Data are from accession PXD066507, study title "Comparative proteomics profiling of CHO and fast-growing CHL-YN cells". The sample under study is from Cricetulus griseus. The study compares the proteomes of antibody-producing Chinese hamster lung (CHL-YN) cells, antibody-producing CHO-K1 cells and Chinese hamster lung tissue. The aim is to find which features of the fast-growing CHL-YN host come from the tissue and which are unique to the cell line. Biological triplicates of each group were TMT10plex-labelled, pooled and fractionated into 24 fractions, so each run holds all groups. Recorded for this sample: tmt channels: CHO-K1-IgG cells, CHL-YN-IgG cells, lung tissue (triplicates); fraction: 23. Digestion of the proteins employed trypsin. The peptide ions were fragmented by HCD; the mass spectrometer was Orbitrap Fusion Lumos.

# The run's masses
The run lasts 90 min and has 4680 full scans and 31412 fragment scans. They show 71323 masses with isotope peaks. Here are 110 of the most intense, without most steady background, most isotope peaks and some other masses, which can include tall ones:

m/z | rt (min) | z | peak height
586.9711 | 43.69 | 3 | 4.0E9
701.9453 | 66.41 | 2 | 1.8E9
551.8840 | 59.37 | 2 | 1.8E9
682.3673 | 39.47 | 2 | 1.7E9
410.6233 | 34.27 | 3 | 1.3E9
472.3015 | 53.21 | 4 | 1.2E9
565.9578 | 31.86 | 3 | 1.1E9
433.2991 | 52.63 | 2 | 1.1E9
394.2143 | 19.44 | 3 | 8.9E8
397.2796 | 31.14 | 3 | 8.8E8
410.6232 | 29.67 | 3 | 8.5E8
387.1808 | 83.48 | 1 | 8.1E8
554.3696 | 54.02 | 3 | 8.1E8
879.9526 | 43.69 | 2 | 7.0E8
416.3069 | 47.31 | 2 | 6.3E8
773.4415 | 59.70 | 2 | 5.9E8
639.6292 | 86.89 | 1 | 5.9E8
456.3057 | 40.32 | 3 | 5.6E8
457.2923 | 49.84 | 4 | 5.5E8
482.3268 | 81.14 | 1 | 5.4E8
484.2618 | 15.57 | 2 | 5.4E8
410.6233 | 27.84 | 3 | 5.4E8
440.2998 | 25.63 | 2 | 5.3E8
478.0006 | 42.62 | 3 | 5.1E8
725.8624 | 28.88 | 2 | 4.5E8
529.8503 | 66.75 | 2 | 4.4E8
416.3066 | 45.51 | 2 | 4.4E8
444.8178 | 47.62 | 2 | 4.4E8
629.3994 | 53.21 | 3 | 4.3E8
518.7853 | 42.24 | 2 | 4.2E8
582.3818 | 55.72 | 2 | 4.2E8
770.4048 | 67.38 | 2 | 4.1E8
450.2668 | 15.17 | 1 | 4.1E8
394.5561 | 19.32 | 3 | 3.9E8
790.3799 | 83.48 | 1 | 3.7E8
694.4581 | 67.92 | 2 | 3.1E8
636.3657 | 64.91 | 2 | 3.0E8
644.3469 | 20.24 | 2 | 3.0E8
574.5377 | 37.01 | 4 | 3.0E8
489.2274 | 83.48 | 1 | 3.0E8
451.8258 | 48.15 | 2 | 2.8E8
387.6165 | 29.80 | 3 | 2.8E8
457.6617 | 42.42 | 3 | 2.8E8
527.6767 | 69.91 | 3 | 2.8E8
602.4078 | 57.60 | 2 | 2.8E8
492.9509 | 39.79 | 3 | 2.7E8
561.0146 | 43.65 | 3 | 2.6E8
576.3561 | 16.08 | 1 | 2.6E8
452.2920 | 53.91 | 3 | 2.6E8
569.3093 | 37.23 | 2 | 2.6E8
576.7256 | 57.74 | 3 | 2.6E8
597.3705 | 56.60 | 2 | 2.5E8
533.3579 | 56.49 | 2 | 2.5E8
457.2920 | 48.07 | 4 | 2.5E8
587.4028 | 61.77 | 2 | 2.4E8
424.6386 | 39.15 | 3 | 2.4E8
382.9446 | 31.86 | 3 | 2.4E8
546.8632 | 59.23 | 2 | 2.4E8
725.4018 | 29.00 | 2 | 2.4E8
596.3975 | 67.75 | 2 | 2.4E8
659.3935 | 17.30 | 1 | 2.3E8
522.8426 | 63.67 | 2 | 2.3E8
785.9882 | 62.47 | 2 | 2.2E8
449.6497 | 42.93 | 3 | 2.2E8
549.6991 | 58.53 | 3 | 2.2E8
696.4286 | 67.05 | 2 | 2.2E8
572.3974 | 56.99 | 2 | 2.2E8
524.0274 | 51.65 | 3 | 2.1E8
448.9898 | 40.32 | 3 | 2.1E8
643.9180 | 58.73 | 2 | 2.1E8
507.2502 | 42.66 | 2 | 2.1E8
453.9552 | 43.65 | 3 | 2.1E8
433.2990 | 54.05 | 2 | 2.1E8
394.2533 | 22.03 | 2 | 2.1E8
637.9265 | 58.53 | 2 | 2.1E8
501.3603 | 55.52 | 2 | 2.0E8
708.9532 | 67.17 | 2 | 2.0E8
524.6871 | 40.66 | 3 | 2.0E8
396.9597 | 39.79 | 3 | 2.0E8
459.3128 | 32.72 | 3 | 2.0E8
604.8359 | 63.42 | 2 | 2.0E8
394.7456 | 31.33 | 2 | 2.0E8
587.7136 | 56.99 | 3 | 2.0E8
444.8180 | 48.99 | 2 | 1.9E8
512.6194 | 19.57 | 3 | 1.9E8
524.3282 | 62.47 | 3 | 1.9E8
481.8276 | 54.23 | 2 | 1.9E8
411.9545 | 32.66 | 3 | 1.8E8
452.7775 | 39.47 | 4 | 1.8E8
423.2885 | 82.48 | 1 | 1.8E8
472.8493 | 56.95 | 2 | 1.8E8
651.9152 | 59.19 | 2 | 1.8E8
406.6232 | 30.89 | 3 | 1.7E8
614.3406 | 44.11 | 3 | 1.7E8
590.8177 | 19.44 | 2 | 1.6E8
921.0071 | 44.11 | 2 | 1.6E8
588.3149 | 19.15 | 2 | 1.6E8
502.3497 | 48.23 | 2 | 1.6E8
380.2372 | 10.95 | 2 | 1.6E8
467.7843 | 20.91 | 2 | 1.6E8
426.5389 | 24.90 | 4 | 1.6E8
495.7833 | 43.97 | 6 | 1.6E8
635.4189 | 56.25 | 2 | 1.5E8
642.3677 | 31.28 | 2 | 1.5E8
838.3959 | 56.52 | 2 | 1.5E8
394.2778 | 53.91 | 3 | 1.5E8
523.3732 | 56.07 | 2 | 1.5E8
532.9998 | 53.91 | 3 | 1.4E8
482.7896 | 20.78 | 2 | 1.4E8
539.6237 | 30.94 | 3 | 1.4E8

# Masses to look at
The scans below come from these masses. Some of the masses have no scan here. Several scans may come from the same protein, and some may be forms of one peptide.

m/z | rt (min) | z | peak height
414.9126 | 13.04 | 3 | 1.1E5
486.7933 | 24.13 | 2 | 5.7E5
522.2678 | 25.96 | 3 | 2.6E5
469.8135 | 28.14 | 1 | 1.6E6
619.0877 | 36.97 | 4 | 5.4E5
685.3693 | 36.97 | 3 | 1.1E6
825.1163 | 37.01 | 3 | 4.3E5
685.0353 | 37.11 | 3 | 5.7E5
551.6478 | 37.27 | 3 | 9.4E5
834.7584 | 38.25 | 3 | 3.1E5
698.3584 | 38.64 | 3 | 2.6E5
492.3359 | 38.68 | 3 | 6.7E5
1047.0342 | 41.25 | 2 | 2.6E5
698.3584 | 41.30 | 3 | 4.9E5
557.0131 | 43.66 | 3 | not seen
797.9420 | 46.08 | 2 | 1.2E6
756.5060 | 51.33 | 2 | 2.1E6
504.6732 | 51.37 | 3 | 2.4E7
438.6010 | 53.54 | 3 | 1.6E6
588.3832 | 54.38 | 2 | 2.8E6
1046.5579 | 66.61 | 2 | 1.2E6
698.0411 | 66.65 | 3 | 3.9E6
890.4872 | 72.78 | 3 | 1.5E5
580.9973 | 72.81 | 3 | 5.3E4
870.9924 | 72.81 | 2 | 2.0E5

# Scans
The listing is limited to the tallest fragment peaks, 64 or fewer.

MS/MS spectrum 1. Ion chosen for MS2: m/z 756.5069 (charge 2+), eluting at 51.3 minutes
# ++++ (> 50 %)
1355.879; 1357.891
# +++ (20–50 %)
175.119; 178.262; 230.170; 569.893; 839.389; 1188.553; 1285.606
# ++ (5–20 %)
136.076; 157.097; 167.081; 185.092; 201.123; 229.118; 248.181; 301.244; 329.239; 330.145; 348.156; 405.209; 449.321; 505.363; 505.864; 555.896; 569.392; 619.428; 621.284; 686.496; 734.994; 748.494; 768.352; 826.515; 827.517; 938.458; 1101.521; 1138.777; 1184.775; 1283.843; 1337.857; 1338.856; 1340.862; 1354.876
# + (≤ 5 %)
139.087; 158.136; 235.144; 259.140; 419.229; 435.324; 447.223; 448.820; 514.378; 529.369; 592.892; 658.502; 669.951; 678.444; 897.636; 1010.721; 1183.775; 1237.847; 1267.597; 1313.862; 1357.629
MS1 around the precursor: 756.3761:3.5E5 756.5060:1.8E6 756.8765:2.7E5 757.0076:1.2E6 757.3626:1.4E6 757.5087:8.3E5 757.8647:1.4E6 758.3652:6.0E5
What it could be: {"[TMT6plex]-VK[TMT6plex]PLLQVTR": "90%"}
Protein: Myosin-10 (Myh10, A0A8C2MF92)
Fragment ions:
- y1, 175.119
- whole tag, 230.170
- y2-NH3, 259.140
- a1, 301.244
- b1, 329.239
- b4++, 448.820
- b5++, 505.363
- b6++, 569.392
- a2, 658.502
- b2, 686.496
- y7, 826.515
- y8, 1183.775

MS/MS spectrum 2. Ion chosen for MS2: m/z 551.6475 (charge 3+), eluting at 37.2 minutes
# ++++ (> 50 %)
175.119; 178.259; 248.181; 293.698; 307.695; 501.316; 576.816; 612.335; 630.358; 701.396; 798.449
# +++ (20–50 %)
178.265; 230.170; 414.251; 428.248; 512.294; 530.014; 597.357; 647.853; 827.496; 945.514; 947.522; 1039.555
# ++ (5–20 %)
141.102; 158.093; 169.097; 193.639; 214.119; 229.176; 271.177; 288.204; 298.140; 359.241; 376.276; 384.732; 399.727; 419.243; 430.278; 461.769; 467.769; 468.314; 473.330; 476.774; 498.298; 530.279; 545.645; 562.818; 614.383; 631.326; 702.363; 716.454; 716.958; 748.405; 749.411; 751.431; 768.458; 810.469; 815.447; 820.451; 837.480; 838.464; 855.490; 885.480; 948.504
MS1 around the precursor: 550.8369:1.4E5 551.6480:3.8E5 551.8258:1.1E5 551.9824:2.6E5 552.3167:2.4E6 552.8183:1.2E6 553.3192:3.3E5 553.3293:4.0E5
What it could be: {"[TMT6plex]-RVEPGSPAEAAALR": "99%"}
Protein: Na(+)/H(+) exchange regulatory cofactor NHE-RF (Nherf2, A0A3L7HAG6)
Fragment ions:
- internal PA-CO, 141.102
- y1-NH3, 158.093
- internal PA, 169.097
- y1, 175.119
- b1++, 193.639
- internal AAA, 214.119
- whole tag, 230.170
- y2-NH3, 271.177
- y2, 288.204
- internal PAE, 298.140
- b3++, 307.695
- y3, 359.241
- b5++, 384.732
- y8++, 399.727
- b6-H2O++, 419.243
- b6++, 428.248
- y4, 430.278
- b7-H2O++, 467.769
- b2-NH3, 468.314
- b7++, 476.774
- y5, 501.316
- b8++, 512.294
- parent-H2O+++, 545.645
- b9++, 576.816
- b3-NH3, 597.357
- b10++, 612.335
- b3, 614.383
- y6, 630.358
- b11++, 647.853
- y7, 701.396
- b5-NH3, 751.431
- b5, 768.458
- y8, 798.449
- a6, 827.496
- b6-H2O, 837.480
- b6-NH3, 838.464
- b6, 855.490
- y9, 885.480
- y11, 1039.555

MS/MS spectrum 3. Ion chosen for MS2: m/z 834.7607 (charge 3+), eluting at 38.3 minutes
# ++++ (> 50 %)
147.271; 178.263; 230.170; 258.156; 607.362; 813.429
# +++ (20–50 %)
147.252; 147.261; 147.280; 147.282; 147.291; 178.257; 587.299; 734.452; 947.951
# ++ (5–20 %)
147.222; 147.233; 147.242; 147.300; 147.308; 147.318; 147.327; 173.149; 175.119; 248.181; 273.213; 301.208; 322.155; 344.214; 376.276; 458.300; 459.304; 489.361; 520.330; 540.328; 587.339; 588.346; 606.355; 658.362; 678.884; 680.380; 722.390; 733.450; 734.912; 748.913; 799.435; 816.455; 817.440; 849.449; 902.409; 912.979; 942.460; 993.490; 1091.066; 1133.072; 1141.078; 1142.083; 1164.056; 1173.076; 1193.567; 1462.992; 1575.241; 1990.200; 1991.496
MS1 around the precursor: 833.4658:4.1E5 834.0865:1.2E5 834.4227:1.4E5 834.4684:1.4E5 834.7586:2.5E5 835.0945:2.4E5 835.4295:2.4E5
What it could be: {"[TMT6plex]-ALEDETK[TMT6plex]NHEAQIQDM[Oxidation]R": "99%"}
Protein: Myosin-10 (Myh10, A0A8C2MF92)
Fragment ions:
- y1, 175.119
- whole tag, 230.170
- y2-CH4SO, 258.156
- a1, 273.213
- b1, 301.208
- y2, 322.155
- b4, 658.362
- b8++, 680.380
- b9++, 748.913
- b10++, 813.429
- b12++, 912.979
- y8-CH4SO, 942.460
- b15++, 1091.066
- y10-CH4SO, 1193.567

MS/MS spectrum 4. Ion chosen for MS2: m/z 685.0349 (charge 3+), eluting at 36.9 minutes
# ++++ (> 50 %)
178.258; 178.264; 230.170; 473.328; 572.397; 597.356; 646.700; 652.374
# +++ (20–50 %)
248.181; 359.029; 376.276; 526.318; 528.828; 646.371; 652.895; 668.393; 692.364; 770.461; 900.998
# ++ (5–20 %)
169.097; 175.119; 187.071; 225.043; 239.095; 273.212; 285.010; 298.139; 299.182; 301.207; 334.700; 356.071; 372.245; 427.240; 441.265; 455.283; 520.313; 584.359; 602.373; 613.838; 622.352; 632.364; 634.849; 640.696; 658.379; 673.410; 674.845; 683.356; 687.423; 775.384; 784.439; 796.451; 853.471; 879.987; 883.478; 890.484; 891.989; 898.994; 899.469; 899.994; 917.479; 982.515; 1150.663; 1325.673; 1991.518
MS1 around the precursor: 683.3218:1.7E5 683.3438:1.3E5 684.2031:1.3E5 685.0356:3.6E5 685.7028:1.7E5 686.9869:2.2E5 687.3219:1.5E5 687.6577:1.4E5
What it could be: {"[TMT6plex]-GPAAAAQGEATEPAEPK[TMT6plex]": "99%"}
Protein: Ubiquilin-2 isoform X2 (Ubqln2, A0A9J7GK18)
Fragment ions:
- whole tag, 230.170
- internal EPA, 298.139
- y1, 376.276
- b3, 455.283
- y2, 473.328
- b4, 526.318
- y3-H2O, 584.359
- b5, 597.356
- y3, 602.373
- b6, 668.393
- y4, 673.410
- y5, 770.461
- b7, 796.451
- b8, 853.471
- b9, 982.515

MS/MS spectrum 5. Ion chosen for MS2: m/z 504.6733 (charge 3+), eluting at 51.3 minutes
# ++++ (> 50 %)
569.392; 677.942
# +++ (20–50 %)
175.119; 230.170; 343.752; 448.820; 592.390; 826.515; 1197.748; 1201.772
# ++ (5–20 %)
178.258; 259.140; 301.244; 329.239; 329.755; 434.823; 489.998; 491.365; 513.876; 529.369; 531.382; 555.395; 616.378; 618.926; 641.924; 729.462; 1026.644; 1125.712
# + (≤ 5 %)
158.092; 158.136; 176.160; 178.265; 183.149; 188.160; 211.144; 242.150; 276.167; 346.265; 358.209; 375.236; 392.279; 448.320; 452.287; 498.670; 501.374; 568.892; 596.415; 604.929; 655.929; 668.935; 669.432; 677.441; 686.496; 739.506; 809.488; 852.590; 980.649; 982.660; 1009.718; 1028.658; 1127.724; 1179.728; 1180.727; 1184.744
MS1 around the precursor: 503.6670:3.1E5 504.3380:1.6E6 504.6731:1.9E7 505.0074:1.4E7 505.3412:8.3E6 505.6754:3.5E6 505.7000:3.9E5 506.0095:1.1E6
The same neutral mass as scan 1, at another charge and at about the same time. Shared peaks include that scan's b1, b2, b4++, b6++, y1 and y7.
What it could be: {"[TMT6plex]-VK[TMT6plex]PLLQVTR": "99%"}
Protein: Myosin-10 (Myh10, A0A8C2MF92)
Fragment ions:
- y1-NH3, 158.092
- y1, 175.119
- internal PL-CO, 183.149
- internal PL, 211.144
- whole tag, 230.170
- internal LQ, 242.150
- y2-NH3, 259.140
- y2, 276.167
- a1, 301.244
- b1, 329.239
- b2++, 343.752
- y3-NH3, 358.209
- y3, 375.236
- b3++, 392.279
- b4++, 448.820
- internal PLLQ, 452.287
- parent-H2O+++, 498.670
- b6++, 569.392
- y8++, 592.390
- y5, 616.378
- b7++, 618.926
- b2, 686.496
- y6, 729.462
- y7-NH3, 809.488
- y7, 826.515
- b5, 1009.718

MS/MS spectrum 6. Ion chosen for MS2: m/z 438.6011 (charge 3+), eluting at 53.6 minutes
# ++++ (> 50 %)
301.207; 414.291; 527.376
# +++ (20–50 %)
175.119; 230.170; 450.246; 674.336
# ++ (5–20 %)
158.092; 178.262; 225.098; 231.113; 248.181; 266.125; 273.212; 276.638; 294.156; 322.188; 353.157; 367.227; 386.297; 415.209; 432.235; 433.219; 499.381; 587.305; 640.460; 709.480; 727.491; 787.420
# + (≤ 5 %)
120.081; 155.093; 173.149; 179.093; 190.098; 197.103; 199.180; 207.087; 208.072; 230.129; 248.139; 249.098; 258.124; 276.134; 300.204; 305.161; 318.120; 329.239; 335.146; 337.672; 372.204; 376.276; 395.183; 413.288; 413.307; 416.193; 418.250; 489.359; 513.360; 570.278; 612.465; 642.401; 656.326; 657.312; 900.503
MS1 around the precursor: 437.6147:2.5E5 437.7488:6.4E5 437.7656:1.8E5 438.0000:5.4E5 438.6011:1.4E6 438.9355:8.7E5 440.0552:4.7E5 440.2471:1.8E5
What it could be: {"[TMT6plex]-ALLLSHQFR": "99%"}
Protein: Transmembrane protein 201 isoform X2 (Tmem201, A0A9J7FCV7)
Fragment ions:
- Imm-F, 120.081
- y1-NH3, 158.092
- y1, 175.119
- internal SH-CO, 197.103
- internal SH-H2O, 207.087
- internal SH, 225.098
- whole tag, 230.170
- internal QF-CO, 248.139
- internal HQ, 266.125
- a1, 273.212
- internal QF, 276.134
- y4++, 294.156
- b1, 301.207
- y2-NH3, 305.161
- y2, 322.188
- internal SHQ-H2O, 335.146
- y5++, 337.672
- internal SHQ, 353.157
- a2, 386.297
- b2, 414.291
- y3-H2O, 432.235
- y3-NH3, 433.219
- y3, 450.246
- a3, 499.381
- b3, 527.376
- y4-NH3, 570.278
- y4, 587.305
- a4, 612.465
- b4, 640.460
- y5-H2O, 656.326
- y5-NH3, 657.312
- y5, 674.336
- b5-H2O, 709.480
- b5, 727.491
- y6, 787.420
- y7, 900.503

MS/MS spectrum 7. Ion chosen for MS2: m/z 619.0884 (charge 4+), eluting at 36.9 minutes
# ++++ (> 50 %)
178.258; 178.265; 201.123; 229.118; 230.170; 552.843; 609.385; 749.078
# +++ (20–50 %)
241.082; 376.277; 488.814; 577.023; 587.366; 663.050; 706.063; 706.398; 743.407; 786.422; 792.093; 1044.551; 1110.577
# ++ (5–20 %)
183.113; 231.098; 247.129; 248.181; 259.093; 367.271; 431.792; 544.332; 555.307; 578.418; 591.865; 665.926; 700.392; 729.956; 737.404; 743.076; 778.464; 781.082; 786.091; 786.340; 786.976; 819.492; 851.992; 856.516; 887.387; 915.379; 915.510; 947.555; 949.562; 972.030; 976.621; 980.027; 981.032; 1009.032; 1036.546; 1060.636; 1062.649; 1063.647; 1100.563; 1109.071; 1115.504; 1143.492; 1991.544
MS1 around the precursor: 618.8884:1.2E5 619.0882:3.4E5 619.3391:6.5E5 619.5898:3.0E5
What it could be: {"VEEEEERNQILQNEK[TMT6plex]K[TMT6plex]": "99%"}
Protein: Myosin-10 (Myh10, A0A8C2MF92)
Fragment ions:
- a2, 201.123
- b2, 229.118
- whole tag, 230.170
- internal EE-CO, 231.098
- internal EE-H2O, 241.082
- internal EE, 259.093
- y2++, 367.271
- y1, 376.277
- y3++, 431.792
- y4++, 488.814
- y5-NH3++, 544.332
- y5++, 552.843
- y10+++, 577.023
- y6++, 609.385
- y12+++, 663.050
- y7++, 665.926
- y13+++, 706.063
- y13+++ M+1, 706.398
- y8++, 729.956
- y14+++, 749.078
- y9-NH3++, 778.464
- y9++, 786.976
- y15+++, 792.093
- y10-NH3++, 856.516
- y4, 976.621
- a9, 1115.504
- b9, 1143.492

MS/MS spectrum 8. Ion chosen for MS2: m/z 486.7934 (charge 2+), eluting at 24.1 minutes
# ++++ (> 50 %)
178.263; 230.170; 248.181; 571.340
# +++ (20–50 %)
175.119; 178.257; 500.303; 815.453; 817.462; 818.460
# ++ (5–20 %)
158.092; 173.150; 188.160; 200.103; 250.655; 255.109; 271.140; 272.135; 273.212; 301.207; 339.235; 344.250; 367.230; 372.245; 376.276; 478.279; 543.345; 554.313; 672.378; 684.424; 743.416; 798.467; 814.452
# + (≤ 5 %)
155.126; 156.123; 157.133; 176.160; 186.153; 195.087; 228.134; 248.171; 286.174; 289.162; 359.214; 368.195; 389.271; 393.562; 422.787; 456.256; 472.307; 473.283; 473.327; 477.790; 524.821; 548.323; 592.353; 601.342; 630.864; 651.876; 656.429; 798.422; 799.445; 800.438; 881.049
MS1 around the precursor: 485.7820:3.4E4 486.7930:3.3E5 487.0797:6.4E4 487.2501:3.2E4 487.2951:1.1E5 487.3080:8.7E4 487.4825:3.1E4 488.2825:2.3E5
What it could be: {"[TMT6plex]-AAQALNR": "99%"}
Protein: Kinesin-like protein KIF7 isoform X2 (Kif7, A0A9J7FNA5)
Fragment ions:
- y1-NH3, 158.092
- y1, 175.119
- whole tag, 230.170
- internal AQA, 271.140
- y2-NH3, 272.135
- a1, 273.212
- y2, 289.162
- b1, 301.207
- a2, 344.250
- b2, 372.245
- y4-NH3, 456.256
- a3, 472.307
- y4, 473.283
- parent-H2O++, 477.790
- parent-NH3++, 478.279
- b3, 500.303
- a4, 543.345
- b4-NH3, 554.313
- b4, 571.340
- y5, 601.342
- a5, 656.429
- y6, 672.378
- b5, 684.424
- b6, 798.467

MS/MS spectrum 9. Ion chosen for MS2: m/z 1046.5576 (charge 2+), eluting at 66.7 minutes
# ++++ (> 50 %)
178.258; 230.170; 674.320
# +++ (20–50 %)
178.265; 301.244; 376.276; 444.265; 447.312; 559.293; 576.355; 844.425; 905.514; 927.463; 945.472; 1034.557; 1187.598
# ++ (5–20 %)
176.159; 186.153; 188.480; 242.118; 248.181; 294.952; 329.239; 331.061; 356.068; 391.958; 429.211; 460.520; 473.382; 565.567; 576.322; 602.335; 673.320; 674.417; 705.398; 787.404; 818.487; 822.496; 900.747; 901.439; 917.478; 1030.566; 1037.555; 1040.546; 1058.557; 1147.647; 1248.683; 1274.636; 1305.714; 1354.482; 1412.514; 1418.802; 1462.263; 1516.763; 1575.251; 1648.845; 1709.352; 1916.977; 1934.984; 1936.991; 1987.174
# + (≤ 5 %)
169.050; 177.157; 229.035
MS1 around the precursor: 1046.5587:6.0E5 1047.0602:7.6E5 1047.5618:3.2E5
What it could be: {"[TMT6plex]-VDDDLGTIESLEEAK[TMT6plex]": "99%"}
Protein: Myosin-10 (Myh10, A0A8C2MF92)
Fragment ions:
- whole tag, 230.170
- a1, 301.244
- b1, 329.239
- y1, 376.276
- b2, 444.265
- y2, 447.312
- b3, 559.293
- y3, 576.355
- b4, 674.320
- y4, 705.398
- b5, 787.404
- y5, 818.487
- b6, 844.425
- y6, 905.514
- a7, 917.478
- b7-H2O, 927.463
- b7, 945.472
- a8, 1030.566
- y7, 1034.557
- parent-H2O++, 1037.555
- b8-H2O, 1040.546
- b8, 1058.557
- y8, 1147.647
- b9, 1187.598
- y9, 1248.683
- b10, 1274.636
- y10, 1305.714
- y11, 1418.802
- b12, 1516.763
- y13, 1648.845

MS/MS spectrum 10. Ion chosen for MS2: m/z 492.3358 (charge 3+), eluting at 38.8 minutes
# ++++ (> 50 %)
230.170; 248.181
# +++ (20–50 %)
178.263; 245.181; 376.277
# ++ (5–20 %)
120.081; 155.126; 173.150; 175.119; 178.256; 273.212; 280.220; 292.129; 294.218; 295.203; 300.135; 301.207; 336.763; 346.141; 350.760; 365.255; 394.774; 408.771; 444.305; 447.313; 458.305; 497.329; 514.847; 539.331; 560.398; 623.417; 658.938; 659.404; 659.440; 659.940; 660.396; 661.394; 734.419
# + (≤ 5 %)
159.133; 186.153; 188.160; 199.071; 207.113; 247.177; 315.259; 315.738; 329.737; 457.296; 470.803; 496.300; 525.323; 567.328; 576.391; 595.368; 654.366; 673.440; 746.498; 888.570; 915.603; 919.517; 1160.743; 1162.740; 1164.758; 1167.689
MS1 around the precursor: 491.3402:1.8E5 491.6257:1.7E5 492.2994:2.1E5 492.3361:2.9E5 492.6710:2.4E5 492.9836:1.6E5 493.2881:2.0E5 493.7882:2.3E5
What it could be: {"[TMT6plex]-K[TMT6plex]AASVIAK[TMT6plex]": "99%"}
Protein: DNA polymerase (Polb, G3HHH7)
Fragment ions:
- whole tag, 230.170
- b1++, 294.218
- b2++, 329.737
- b3++, 365.255
- y1, 376.277
- b4++, 408.771
- y2, 447.313
- b5++, 458.305
- b6++, 514.847
- y3, 560.398
- y5, 746.498
- y7, 888.570
- b5, 915.603

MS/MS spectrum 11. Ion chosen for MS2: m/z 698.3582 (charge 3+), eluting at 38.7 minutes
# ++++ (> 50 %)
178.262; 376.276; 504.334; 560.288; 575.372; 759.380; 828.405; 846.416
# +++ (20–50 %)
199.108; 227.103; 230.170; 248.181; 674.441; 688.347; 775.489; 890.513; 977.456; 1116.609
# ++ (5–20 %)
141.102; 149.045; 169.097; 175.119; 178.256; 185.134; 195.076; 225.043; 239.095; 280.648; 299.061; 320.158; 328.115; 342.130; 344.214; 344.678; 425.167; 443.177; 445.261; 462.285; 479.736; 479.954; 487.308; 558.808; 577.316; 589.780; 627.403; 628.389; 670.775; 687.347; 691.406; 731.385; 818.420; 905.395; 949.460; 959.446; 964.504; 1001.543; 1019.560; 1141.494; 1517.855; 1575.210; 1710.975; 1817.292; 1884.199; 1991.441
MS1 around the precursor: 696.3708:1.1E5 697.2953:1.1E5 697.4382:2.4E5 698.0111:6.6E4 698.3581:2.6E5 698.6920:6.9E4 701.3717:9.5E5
What it could be: {"[TMT6plex]-NTDQASMPEN[Deamidated]TVAQK[TMT6plex]": "99%"}
Protein: Myosin-10 (Myh10, A0A8C2MF92)
Fragment ions:
- internal PE-CO, 199.108
- internal PE, 227.103
- whole tag, 230.170
- internal PEN[Deamidated], 342.130
- b1, 344.214
- y1, 376.276
- internal PEN[Deamidated]T, 443.177
- b2, 445.261
- y2-NH3, 487.308
- y2, 504.334
- y8++, 558.808
- b3, 560.288
- y3, 575.372
- y4, 674.441
- b4, 688.347
- a5, 731.385
- b5, 759.380
- y5, 775.489
- a6, 818.420
- b6-H2O, 828.405
- b6, 846.416
- y6, 890.513
- a7, 949.460
- b7-H2O, 959.446
- b7, 977.456
- y7-H2O, 1001.543
- y7, 1019.560
- y8, 1116.609

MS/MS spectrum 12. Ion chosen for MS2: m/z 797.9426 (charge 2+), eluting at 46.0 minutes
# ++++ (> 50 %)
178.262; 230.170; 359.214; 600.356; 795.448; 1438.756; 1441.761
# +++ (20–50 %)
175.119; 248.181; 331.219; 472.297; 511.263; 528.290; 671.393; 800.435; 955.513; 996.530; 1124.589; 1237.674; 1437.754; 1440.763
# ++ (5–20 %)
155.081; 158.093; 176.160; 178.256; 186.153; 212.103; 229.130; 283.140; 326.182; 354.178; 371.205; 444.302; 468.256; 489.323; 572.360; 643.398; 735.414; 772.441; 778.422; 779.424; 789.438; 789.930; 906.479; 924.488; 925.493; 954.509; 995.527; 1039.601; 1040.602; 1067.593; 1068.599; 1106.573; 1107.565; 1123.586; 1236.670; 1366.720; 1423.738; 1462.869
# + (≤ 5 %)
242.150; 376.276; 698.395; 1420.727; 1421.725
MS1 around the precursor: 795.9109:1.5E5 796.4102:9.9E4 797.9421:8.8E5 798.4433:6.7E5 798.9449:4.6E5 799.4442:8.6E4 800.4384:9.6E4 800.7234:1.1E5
What it could be: {"[TMT6plex]-ELQAEPGLPGGAAR": "99%"}
Protein: Kinesin-like protein KIF7 isoform X2 (Kif7, A0A9J7FNA5)
Fragment ions:
- internal PG, 155.081
- y1-NH3, 158.093
- y1, 175.119
- internal PGG, 212.103
- y2-NH3, 229.130
- whole tag, 230.170
- internal LQ, 242.150
- internal PGGA, 283.140
- a1, 331.219
- internal PGGAA, 354.178
- b1, 359.214
- a2, 444.302
- b2, 472.297
- y6-NH3, 511.263
- y6, 528.290
- a3, 572.360
- b3, 600.356
- a4, 643.398
- b4, 671.393
- y8, 698.395
- a5, 772.441
- y9-NH3, 778.422
- y9, 795.448
- b5, 800.435
- y10-H2O, 906.479
- y10, 924.488
- b7, 954.509
- y11, 995.527
- a8, 1039.601
- b8, 1067.593
- y12, 1123.586
- y13, 1236.670

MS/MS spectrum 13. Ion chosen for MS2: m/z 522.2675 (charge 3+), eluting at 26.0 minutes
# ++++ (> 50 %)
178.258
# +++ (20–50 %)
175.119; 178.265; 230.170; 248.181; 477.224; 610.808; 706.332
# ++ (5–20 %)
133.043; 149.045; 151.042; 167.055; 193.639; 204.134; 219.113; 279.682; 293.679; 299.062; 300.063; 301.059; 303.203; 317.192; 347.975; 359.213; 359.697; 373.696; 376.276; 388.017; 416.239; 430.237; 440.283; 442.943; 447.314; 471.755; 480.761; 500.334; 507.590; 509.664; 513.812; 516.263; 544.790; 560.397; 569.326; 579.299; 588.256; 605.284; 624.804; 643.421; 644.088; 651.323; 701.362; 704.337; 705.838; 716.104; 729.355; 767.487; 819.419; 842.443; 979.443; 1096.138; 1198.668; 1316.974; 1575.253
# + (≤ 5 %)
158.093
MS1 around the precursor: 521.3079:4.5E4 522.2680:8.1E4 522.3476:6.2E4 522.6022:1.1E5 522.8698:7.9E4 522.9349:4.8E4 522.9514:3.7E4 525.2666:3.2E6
What it could be: {"[TMT6plex]-RAEC[Carbamidomethyl]LTQC[Carbamidomethyl]AAR": "99%"}
Protein: procollagen-proline 3-dioxygenase (P3h3, A0A8C2LBU3)
Fragment ions:
- Imm-C(cam), 133.043
- y1-NH3, 158.093
- y1, 175.119
- b1++, 193.639
- whole tag, 230.170
- b3++, 293.679
- y3, 317.192
- b4++, 373.696
- b5++, 430.237
- b2-NH3, 440.283
- b6-H2O++, 471.755
- y4, 477.224
- b6++, 480.761
- parent-H2O+++, 516.263
- b7++, 544.790
- b3-NH3, 569.326
- y5-NH3, 588.256
- y5, 605.284
- b8++, 624.804
- b9-H2O++, 651.323
- y6, 706.332
- b4-NH3, 729.355
- y7, 819.419
- b5-NH3, 842.443
- y8, 979.443

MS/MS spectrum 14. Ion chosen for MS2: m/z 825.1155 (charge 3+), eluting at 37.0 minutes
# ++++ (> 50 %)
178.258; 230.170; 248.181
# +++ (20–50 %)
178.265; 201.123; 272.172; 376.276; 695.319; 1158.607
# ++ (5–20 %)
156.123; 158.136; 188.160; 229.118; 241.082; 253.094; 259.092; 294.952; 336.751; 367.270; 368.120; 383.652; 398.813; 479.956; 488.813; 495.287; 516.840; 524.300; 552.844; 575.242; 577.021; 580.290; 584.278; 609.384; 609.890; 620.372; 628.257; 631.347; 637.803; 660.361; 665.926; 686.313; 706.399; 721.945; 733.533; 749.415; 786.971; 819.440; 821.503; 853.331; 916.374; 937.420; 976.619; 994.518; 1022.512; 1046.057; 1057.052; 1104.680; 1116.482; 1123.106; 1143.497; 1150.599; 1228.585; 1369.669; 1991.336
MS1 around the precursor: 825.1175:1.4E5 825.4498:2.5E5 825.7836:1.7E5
The same neutral mass as scan 7, at another charge and at about the same time. The peaks in common include scan 7's y1, y2++, y4, y4++, y5++, y6++, y7++ and y9++.
What it could be: {"VEEEEERNQILQNEK[TMT6plex]K[TMT6plex]": "99%"}
Protein: Myosin-10 (Myh10, A0A8C2MF92)
Fragment ions:
- a2, 201.123
- b2, 229.118
- whole tag, 230.170
- y2++, 367.270
- y1, 376.276
- y4++, 488.813
- y5++, 552.844
- y6++, 609.384
- y6++ M+1, 609.890
- y7++, 665.926
- y2, 733.533
- y9++, 786.971
- parent-NH3+++, 819.440
- y4, 976.619
- y5, 1104.680
- y14++, 1123.106
- b9, 1143.497
- b11, 1369.669

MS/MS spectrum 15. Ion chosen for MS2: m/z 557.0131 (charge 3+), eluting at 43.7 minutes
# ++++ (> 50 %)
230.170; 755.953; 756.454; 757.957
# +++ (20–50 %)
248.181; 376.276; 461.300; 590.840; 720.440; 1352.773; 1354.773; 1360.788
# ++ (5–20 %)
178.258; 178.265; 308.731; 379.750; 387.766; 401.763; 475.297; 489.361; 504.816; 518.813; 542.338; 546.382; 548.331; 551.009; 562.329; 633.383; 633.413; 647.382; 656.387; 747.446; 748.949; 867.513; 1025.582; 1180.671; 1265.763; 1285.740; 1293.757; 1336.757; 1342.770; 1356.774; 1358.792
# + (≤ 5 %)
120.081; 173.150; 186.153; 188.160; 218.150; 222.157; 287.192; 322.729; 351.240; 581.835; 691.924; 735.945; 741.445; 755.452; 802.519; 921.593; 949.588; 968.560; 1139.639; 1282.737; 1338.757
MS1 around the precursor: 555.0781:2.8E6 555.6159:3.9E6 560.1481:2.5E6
What it could be: {"[TMT6plex]-GK[TMT6plex]GTFSSGLK[TMT6plex]": "99%"}
Protein: Succinate--CoA ligase [ADP-forming] subunit beta, mitochondrial (Sucla2, A0A3L7GQL3)
Fragment ions:
- Imm-F, 120.081
- whole tag, 230.170
- b1, 287.192
- b2++, 322.729
- b3++, 351.240
- y1, 376.276
- b4++, 401.763
- b5++, 475.297
- y2, 489.361
- b6++, 518.813
- y3, 546.382
- parent-H2O+++, 551.009
- b7++, 562.329
- b8-H2O++, 581.835
- b8++, 590.840
- y4, 633.413
- b9++, 647.382
- y9++, 691.924
- y5, 720.440
- b4, 802.519
- y6, 867.513
- a5, 921.593
- b5, 949.588
- y7, 968.560
- y8, 1025.582
- b8, 1180.671
- a9, 1265.763
- b9, 1293.757

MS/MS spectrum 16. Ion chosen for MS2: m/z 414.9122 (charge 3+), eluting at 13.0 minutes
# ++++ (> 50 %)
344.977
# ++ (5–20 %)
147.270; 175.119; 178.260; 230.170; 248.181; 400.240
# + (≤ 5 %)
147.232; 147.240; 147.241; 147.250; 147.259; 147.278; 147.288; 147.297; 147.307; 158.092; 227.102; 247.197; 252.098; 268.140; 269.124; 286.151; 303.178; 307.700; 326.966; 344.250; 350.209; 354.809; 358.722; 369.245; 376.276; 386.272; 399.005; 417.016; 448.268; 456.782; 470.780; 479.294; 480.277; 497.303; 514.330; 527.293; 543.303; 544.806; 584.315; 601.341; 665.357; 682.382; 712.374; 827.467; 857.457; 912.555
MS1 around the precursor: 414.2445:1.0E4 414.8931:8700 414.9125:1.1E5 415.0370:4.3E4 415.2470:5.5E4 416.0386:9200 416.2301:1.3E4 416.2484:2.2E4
What it could be: {"[TMT6plex]-RQQGQLQR": "99%"}
Protein: Kinesin-like protein KIF7 isoform X2 (Kif7, A0A9J7FNA5)
Fragment ions:
- y1-NH3, 158.092
- y1, 175.119
- whole tag, 230.170
- y2-NH3, 286.151
- y2, 303.178
- b4++, 350.209
- b1, 386.272
- b6++, 470.780
- b2-NH3, 497.303
- b2, 514.330
- y4-NH3, 527.293
- y5-NH3, 584.315
- y5, 601.341
- b4-NH3, 682.382
- y6-NH3, 712.374
- b5, 827.467
- y7, 857.457

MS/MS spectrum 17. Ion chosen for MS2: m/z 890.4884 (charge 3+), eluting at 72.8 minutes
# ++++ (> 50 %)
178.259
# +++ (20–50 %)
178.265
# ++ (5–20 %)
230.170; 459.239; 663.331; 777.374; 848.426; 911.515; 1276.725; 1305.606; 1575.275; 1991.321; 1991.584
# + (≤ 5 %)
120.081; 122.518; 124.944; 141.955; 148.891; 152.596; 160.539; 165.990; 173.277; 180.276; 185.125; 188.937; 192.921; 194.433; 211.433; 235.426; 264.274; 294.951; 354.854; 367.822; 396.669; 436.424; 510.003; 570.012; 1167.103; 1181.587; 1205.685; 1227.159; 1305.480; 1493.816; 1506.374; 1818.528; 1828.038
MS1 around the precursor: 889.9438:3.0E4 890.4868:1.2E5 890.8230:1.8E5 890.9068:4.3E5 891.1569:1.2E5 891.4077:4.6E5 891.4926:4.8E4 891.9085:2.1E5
What it could be: {"[TMT6plex]-NDFGNLFGSVIAK[TMT6plex]PFSSGTPR": "90%"}
Protein: Zinc finger CCCH domain-containing protein 7A isoform X1 (Zc3h7a, A0A9J7GAP7)
Fragment ions:
- Imm-F, 120.081
- whole tag, 230.170
- b2, 459.239
- b4, 663.331
- b5, 777.374
- y8, 848.426
- b13++, 911.515
- b9, 1181.587
- y9, 1205.685
- y10, 1276.725

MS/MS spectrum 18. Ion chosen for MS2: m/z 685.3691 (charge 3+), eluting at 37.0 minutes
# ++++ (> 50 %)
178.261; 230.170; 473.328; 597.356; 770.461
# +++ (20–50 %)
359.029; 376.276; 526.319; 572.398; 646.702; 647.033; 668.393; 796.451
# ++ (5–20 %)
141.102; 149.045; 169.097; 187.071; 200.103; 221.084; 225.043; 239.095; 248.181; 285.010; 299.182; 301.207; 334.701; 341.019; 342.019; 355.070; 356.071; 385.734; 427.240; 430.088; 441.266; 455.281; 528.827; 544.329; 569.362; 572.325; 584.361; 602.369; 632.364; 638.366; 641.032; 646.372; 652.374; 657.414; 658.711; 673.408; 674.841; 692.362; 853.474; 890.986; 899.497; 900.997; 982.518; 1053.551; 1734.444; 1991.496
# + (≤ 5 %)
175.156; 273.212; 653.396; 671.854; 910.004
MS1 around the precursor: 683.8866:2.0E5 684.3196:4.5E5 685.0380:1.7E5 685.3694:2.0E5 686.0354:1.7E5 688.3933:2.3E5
What it could be: {"[TMT6plex]-GPAAAAQGEATEPAEPK[TMT6plex] at M+1": "99%"}
Protein: Ubiquilin-2 isoform X2 (Ubqln2, A0A9J7GK18)
Fragment ions:
- whole tag, 230.170
- y1, 376.276
- y5++, 385.734
- b3, 455.281
- y2, 473.328
- b4, 526.319
- a5, 569.362
- y3-H2O, 584.361
- b5, 597.356
- y3, 602.369
- b6, 668.393
- y4, 673.408
- y5, 770.461
- b7, 796.451
- b8, 853.474
- y6, 899.497
- b9, 982.518
- b10, 1053.551

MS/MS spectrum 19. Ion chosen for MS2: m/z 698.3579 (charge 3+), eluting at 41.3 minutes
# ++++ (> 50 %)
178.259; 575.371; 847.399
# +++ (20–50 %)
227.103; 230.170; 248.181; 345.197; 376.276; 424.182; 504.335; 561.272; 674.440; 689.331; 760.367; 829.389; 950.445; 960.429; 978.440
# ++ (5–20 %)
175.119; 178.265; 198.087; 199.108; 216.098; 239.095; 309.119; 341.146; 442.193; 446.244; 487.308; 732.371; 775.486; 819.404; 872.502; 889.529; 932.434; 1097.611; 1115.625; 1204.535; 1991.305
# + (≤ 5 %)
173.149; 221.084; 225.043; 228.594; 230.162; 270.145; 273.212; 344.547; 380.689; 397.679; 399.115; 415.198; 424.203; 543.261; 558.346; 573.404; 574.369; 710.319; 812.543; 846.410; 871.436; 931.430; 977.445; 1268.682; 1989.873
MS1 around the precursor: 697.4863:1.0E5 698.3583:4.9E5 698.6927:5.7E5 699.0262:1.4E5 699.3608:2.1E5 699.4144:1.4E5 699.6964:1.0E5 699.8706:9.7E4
The same precursor as scan 11, but 3 min later. A modification may sit on another residue here, which would move the fragments between the two sites. Recurring here: that scan's y1, y2, y3, y4 and y5.
What it could be: {"[TMT6plex]-N[Deamidated]TDQASMPENTVAQK[TMT6plex]": "99%"}
Protein: Myosin-10 (Myh10, A0A8C2MF92)
Fragment ions:
- internal NT-H2O, 198.087
- internal PE-CO, 199.108
- internal NT, 216.098
- internal PE, 227.103
- whole tag, 230.170
- internal PEN, 341.146
- b1, 345.197
- y1, 376.276
- internal PENT, 442.193
- b2, 446.244
- y2-NH3, 487.308
- y2, 504.335
- b3-H2O, 543.261
- y3-NH3, 558.346
- b3, 561.272
- y3, 575.371
- y4, 674.440
- b4, 689.331
- a5, 732.371
- b5, 760.367
- y5, 775.486
- a6, 819.404
- b6-H2O, 829.389
- b6, 847.399
- y6-NH3, 872.502
- y6, 889.529
- a7, 950.445
- b7-H2O, 960.429
- b7, 978.440
- y8-H2O, 1097.611
- y8, 1115.625
- b9, 1204.535

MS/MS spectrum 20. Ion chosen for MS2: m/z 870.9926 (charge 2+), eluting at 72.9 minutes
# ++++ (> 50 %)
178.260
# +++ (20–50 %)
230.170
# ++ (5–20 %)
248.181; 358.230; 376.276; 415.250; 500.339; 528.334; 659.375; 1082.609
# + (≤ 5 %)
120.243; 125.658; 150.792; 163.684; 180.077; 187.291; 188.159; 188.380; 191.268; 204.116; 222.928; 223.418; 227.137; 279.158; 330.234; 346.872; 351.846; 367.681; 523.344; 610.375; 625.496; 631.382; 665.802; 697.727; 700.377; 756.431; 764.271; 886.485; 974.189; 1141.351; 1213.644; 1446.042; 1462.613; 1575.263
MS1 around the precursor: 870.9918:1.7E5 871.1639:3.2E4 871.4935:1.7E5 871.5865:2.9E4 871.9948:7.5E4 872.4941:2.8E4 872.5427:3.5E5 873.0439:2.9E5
What it could be: {"[TMT6plex]-QGLMPVFESFK[TMT6plex]": "99%"}
Protein: Apolipoprotein A-I (Apoa1, A0A9J7GYH8)
Fragment ions:
- whole tag, 230.170
- a1, 330.234
- b1, 358.230
- y1, 376.276
- b2, 415.250
- a3, 500.339
- y2, 523.344
- b3, 528.334
- y3, 610.375
- a4, 631.382
- b4, 659.375
- b5, 756.431
- y5, 886.485
- y7, 1082.609
- y8, 1213.644

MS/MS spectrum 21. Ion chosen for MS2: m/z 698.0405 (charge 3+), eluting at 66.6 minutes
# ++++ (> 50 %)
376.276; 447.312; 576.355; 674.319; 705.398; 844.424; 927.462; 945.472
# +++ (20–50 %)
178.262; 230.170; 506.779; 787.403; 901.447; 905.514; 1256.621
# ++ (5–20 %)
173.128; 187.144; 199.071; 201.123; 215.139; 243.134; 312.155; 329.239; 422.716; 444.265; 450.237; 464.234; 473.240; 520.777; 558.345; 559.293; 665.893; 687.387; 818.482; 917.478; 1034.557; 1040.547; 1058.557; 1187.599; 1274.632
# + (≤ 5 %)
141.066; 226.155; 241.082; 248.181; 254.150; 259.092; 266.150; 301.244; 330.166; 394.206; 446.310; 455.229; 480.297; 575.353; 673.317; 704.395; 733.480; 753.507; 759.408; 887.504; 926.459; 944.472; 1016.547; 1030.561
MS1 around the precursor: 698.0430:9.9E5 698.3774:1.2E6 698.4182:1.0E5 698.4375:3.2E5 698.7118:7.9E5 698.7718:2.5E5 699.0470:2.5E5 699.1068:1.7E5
The same neutral mass as scan 9, in a different charge state and at about the same time. Shared peaks include that scan's b10, y1, y2, y3, y4, y5, y6 and y7.
What it could be: {"[TMT6plex]-VDDDLGTIESLEEAK[TMT6plex]": "99%"}
Protein: Myosin-10 (Myh10, A0A8C2MF92)
Fragment ions:
- internal SL-CO, 173.128
- internal TI-CO, 187.144
- internal SL, 201.123
- internal TI, 215.139
- whole tag, 230.170
- internal EE-H2O, 241.082
- internal IE, 243.134
- internal EE, 259.092
- a1, 301.244
- internal IES-H2O, 312.155
- b1, 329.239
- internal IES, 330.166
- y1, 376.276
- b2, 444.265
- y2, 447.312
- y3-H2O, 558.345
- b3, 559.293
- y3, 576.355
- b4, 674.319
- y4-H2O, 687.387
- y4, 705.398
- a5, 759.408
- b5, 787.403
- y5, 818.482
- b6, 844.424
- y6-H2O, 887.504
- y6, 905.514
- a7, 917.478
- b7-H2O, 927.462
- b7, 945.472
- y7-H2O, 1016.547
- a8, 1030.561
- y7, 1034.557
- b8-H2O, 1040.547
- b8, 1058.557
- b9, 1187.599
- b10-H2O, 1256.621
- b10, 1274.632

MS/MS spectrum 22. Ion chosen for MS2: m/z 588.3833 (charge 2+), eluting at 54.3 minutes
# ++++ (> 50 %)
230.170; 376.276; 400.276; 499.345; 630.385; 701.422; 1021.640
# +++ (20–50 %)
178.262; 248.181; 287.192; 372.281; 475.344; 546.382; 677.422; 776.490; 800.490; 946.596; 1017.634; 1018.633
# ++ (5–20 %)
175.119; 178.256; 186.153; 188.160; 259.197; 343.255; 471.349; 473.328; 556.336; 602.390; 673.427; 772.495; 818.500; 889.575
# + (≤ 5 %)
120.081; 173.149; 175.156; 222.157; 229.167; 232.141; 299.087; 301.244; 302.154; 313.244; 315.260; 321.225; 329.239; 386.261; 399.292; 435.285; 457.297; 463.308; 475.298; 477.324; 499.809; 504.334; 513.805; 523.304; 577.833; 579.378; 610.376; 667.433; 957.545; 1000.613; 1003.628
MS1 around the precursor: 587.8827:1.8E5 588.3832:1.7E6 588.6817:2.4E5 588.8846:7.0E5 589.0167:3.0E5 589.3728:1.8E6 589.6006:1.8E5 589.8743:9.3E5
What it could be: {"[TMT6plex]-GIVMAVK[TMT6plex]": "99%"}
Protein: Succinate--CoA ligase [ADP-forming] subunit beta, mitochondrial (Sucla2, A0A3L7GQL3)
Fragment ions:
- whole tag, 230.170
- a1, 259.197
- b1, 287.192
- internal VMA, 302.154
- a2, 372.281
- y1, 376.276
- b2, 400.276
- a3, 471.349
- y2, 475.344
- b3, 499.345
- y3, 546.382
- parent-H2O++, 579.378
- a4, 602.390
- b4, 630.385
- a5, 673.427
- y4, 677.422
- b5, 701.422
- a6, 772.495
- y5, 776.490
- b6, 800.490
- y6, 889.575

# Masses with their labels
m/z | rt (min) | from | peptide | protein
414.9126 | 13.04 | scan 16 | [TMT6plex]-RQQGQLQR | Kif7
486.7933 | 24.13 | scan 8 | [TMT6plex]-AAQALNR | Kif7
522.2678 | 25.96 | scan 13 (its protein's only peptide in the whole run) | [TMT6plex]-RAEC[Carbamidomethyl]LTQC[Carbamidomethyl]AAR | P3h3 (rests on one peptide)
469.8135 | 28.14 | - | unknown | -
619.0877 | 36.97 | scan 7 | VEEEEERNQILQNEK[TMT6plex]K[TMT6plex] | Myh10
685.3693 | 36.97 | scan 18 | [TMT6plex]-GPAAAAQGEATEPAEPK[TMT6plex] at M+1 | Ubqln2
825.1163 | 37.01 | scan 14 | VEEEEERNQILQNEK[TMT6plex]K[TMT6plex] | Myh10
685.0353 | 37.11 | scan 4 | [TMT6plex]-GPAAAAQGEATEPAEPK[TMT6plex] | Ubqln2
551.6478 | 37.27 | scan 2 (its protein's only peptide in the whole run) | [TMT6plex]-RVEPGSPAEAAALR | Nherf2 (rests on one peptide)
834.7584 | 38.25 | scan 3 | [TMT6plex]-ALEDETK[TMT6plex]NHEAQIQDM[Oxidation]R | Myh10
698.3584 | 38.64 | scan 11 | [TMT6plex]-NTDQASMPEN[Deamidated]TVAQK[TMT6plex] | Myh10
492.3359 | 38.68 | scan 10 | [TMT6plex]-K[TMT6plex]AASVIAK[TMT6plex] | Polb
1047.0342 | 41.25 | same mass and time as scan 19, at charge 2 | [TMT6plex]-N[Deamidated]TDQASMPENTVAQK[TMT6plex] | Myh10
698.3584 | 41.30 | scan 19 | [TMT6plex]-N[Deamidated]TDQASMPENTVAQK[TMT6plex] | Myh10
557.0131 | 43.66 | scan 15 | [TMT6plex]-GK[TMT6plex]GTFSSGLK[TMT6plex] | Sucla2
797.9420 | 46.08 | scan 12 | [TMT6plex]-ELQAEPGLPGGAAR | Kif7
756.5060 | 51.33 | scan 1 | [TMT6plex]-VK[TMT6plex]PLLQVTR | Myh10
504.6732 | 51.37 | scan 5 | [TMT6plex]-VK[TMT6plex]PLLQVTR | Myh10
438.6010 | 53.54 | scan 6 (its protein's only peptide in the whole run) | [TMT6plex]-ALLLSHQFR | Tmem201 (rests on one peptide)
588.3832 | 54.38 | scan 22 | [TMT6plex]-GIVMAVK[TMT6plex] | Sucla2
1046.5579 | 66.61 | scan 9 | [TMT6plex]-VDDDLGTIESLEEAK[TMT6plex] | Myh10
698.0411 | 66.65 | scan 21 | [TMT6plex]-VDDDLGTIESLEEAK[TMT6plex] | Myh10
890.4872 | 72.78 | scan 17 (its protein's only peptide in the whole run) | [TMT6plex]-NDFGNLFGSVIAK[TMT6plex]PFSSGTPR | Zc3h7a (rests on one peptide)
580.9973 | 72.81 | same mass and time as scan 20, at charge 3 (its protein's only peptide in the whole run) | [TMT6plex]-QGLMPVFESFK[TMT6plex] | Apoa1 (rests on one peptide)
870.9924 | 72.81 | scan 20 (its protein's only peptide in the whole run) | [TMT6plex]-QGLMPVFESFK[TMT6plex] | Apoa1 (rests on one peptide)

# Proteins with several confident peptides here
- Scans 1, 3, 5, 7, 9, 11, 14, 19 and 21: 5 peptides of Myosin-10 (Myh10, A0A8C2MF92). These scans cover residues 376-390, 872-880, 962-977, 1213-1229 and 1411-1425 of its 2007 residues.
- Scans 8, 12 and 16: 3 peptides of Kinesin-like protein KIF7 isoform X2 (Kif7, A0A9J7FNA5). These scans cover residues 425-438, 732-738 and 832-839 of its 1342 residues.
- Scans 15 and 22: 2 peptides of Succinate--CoA ligase [ADP-forming] subunit beta, mitochondrial (Sucla2, A0A3L7GQL3). These scans cover residues 107-116 and 390-396 of its 463 residues.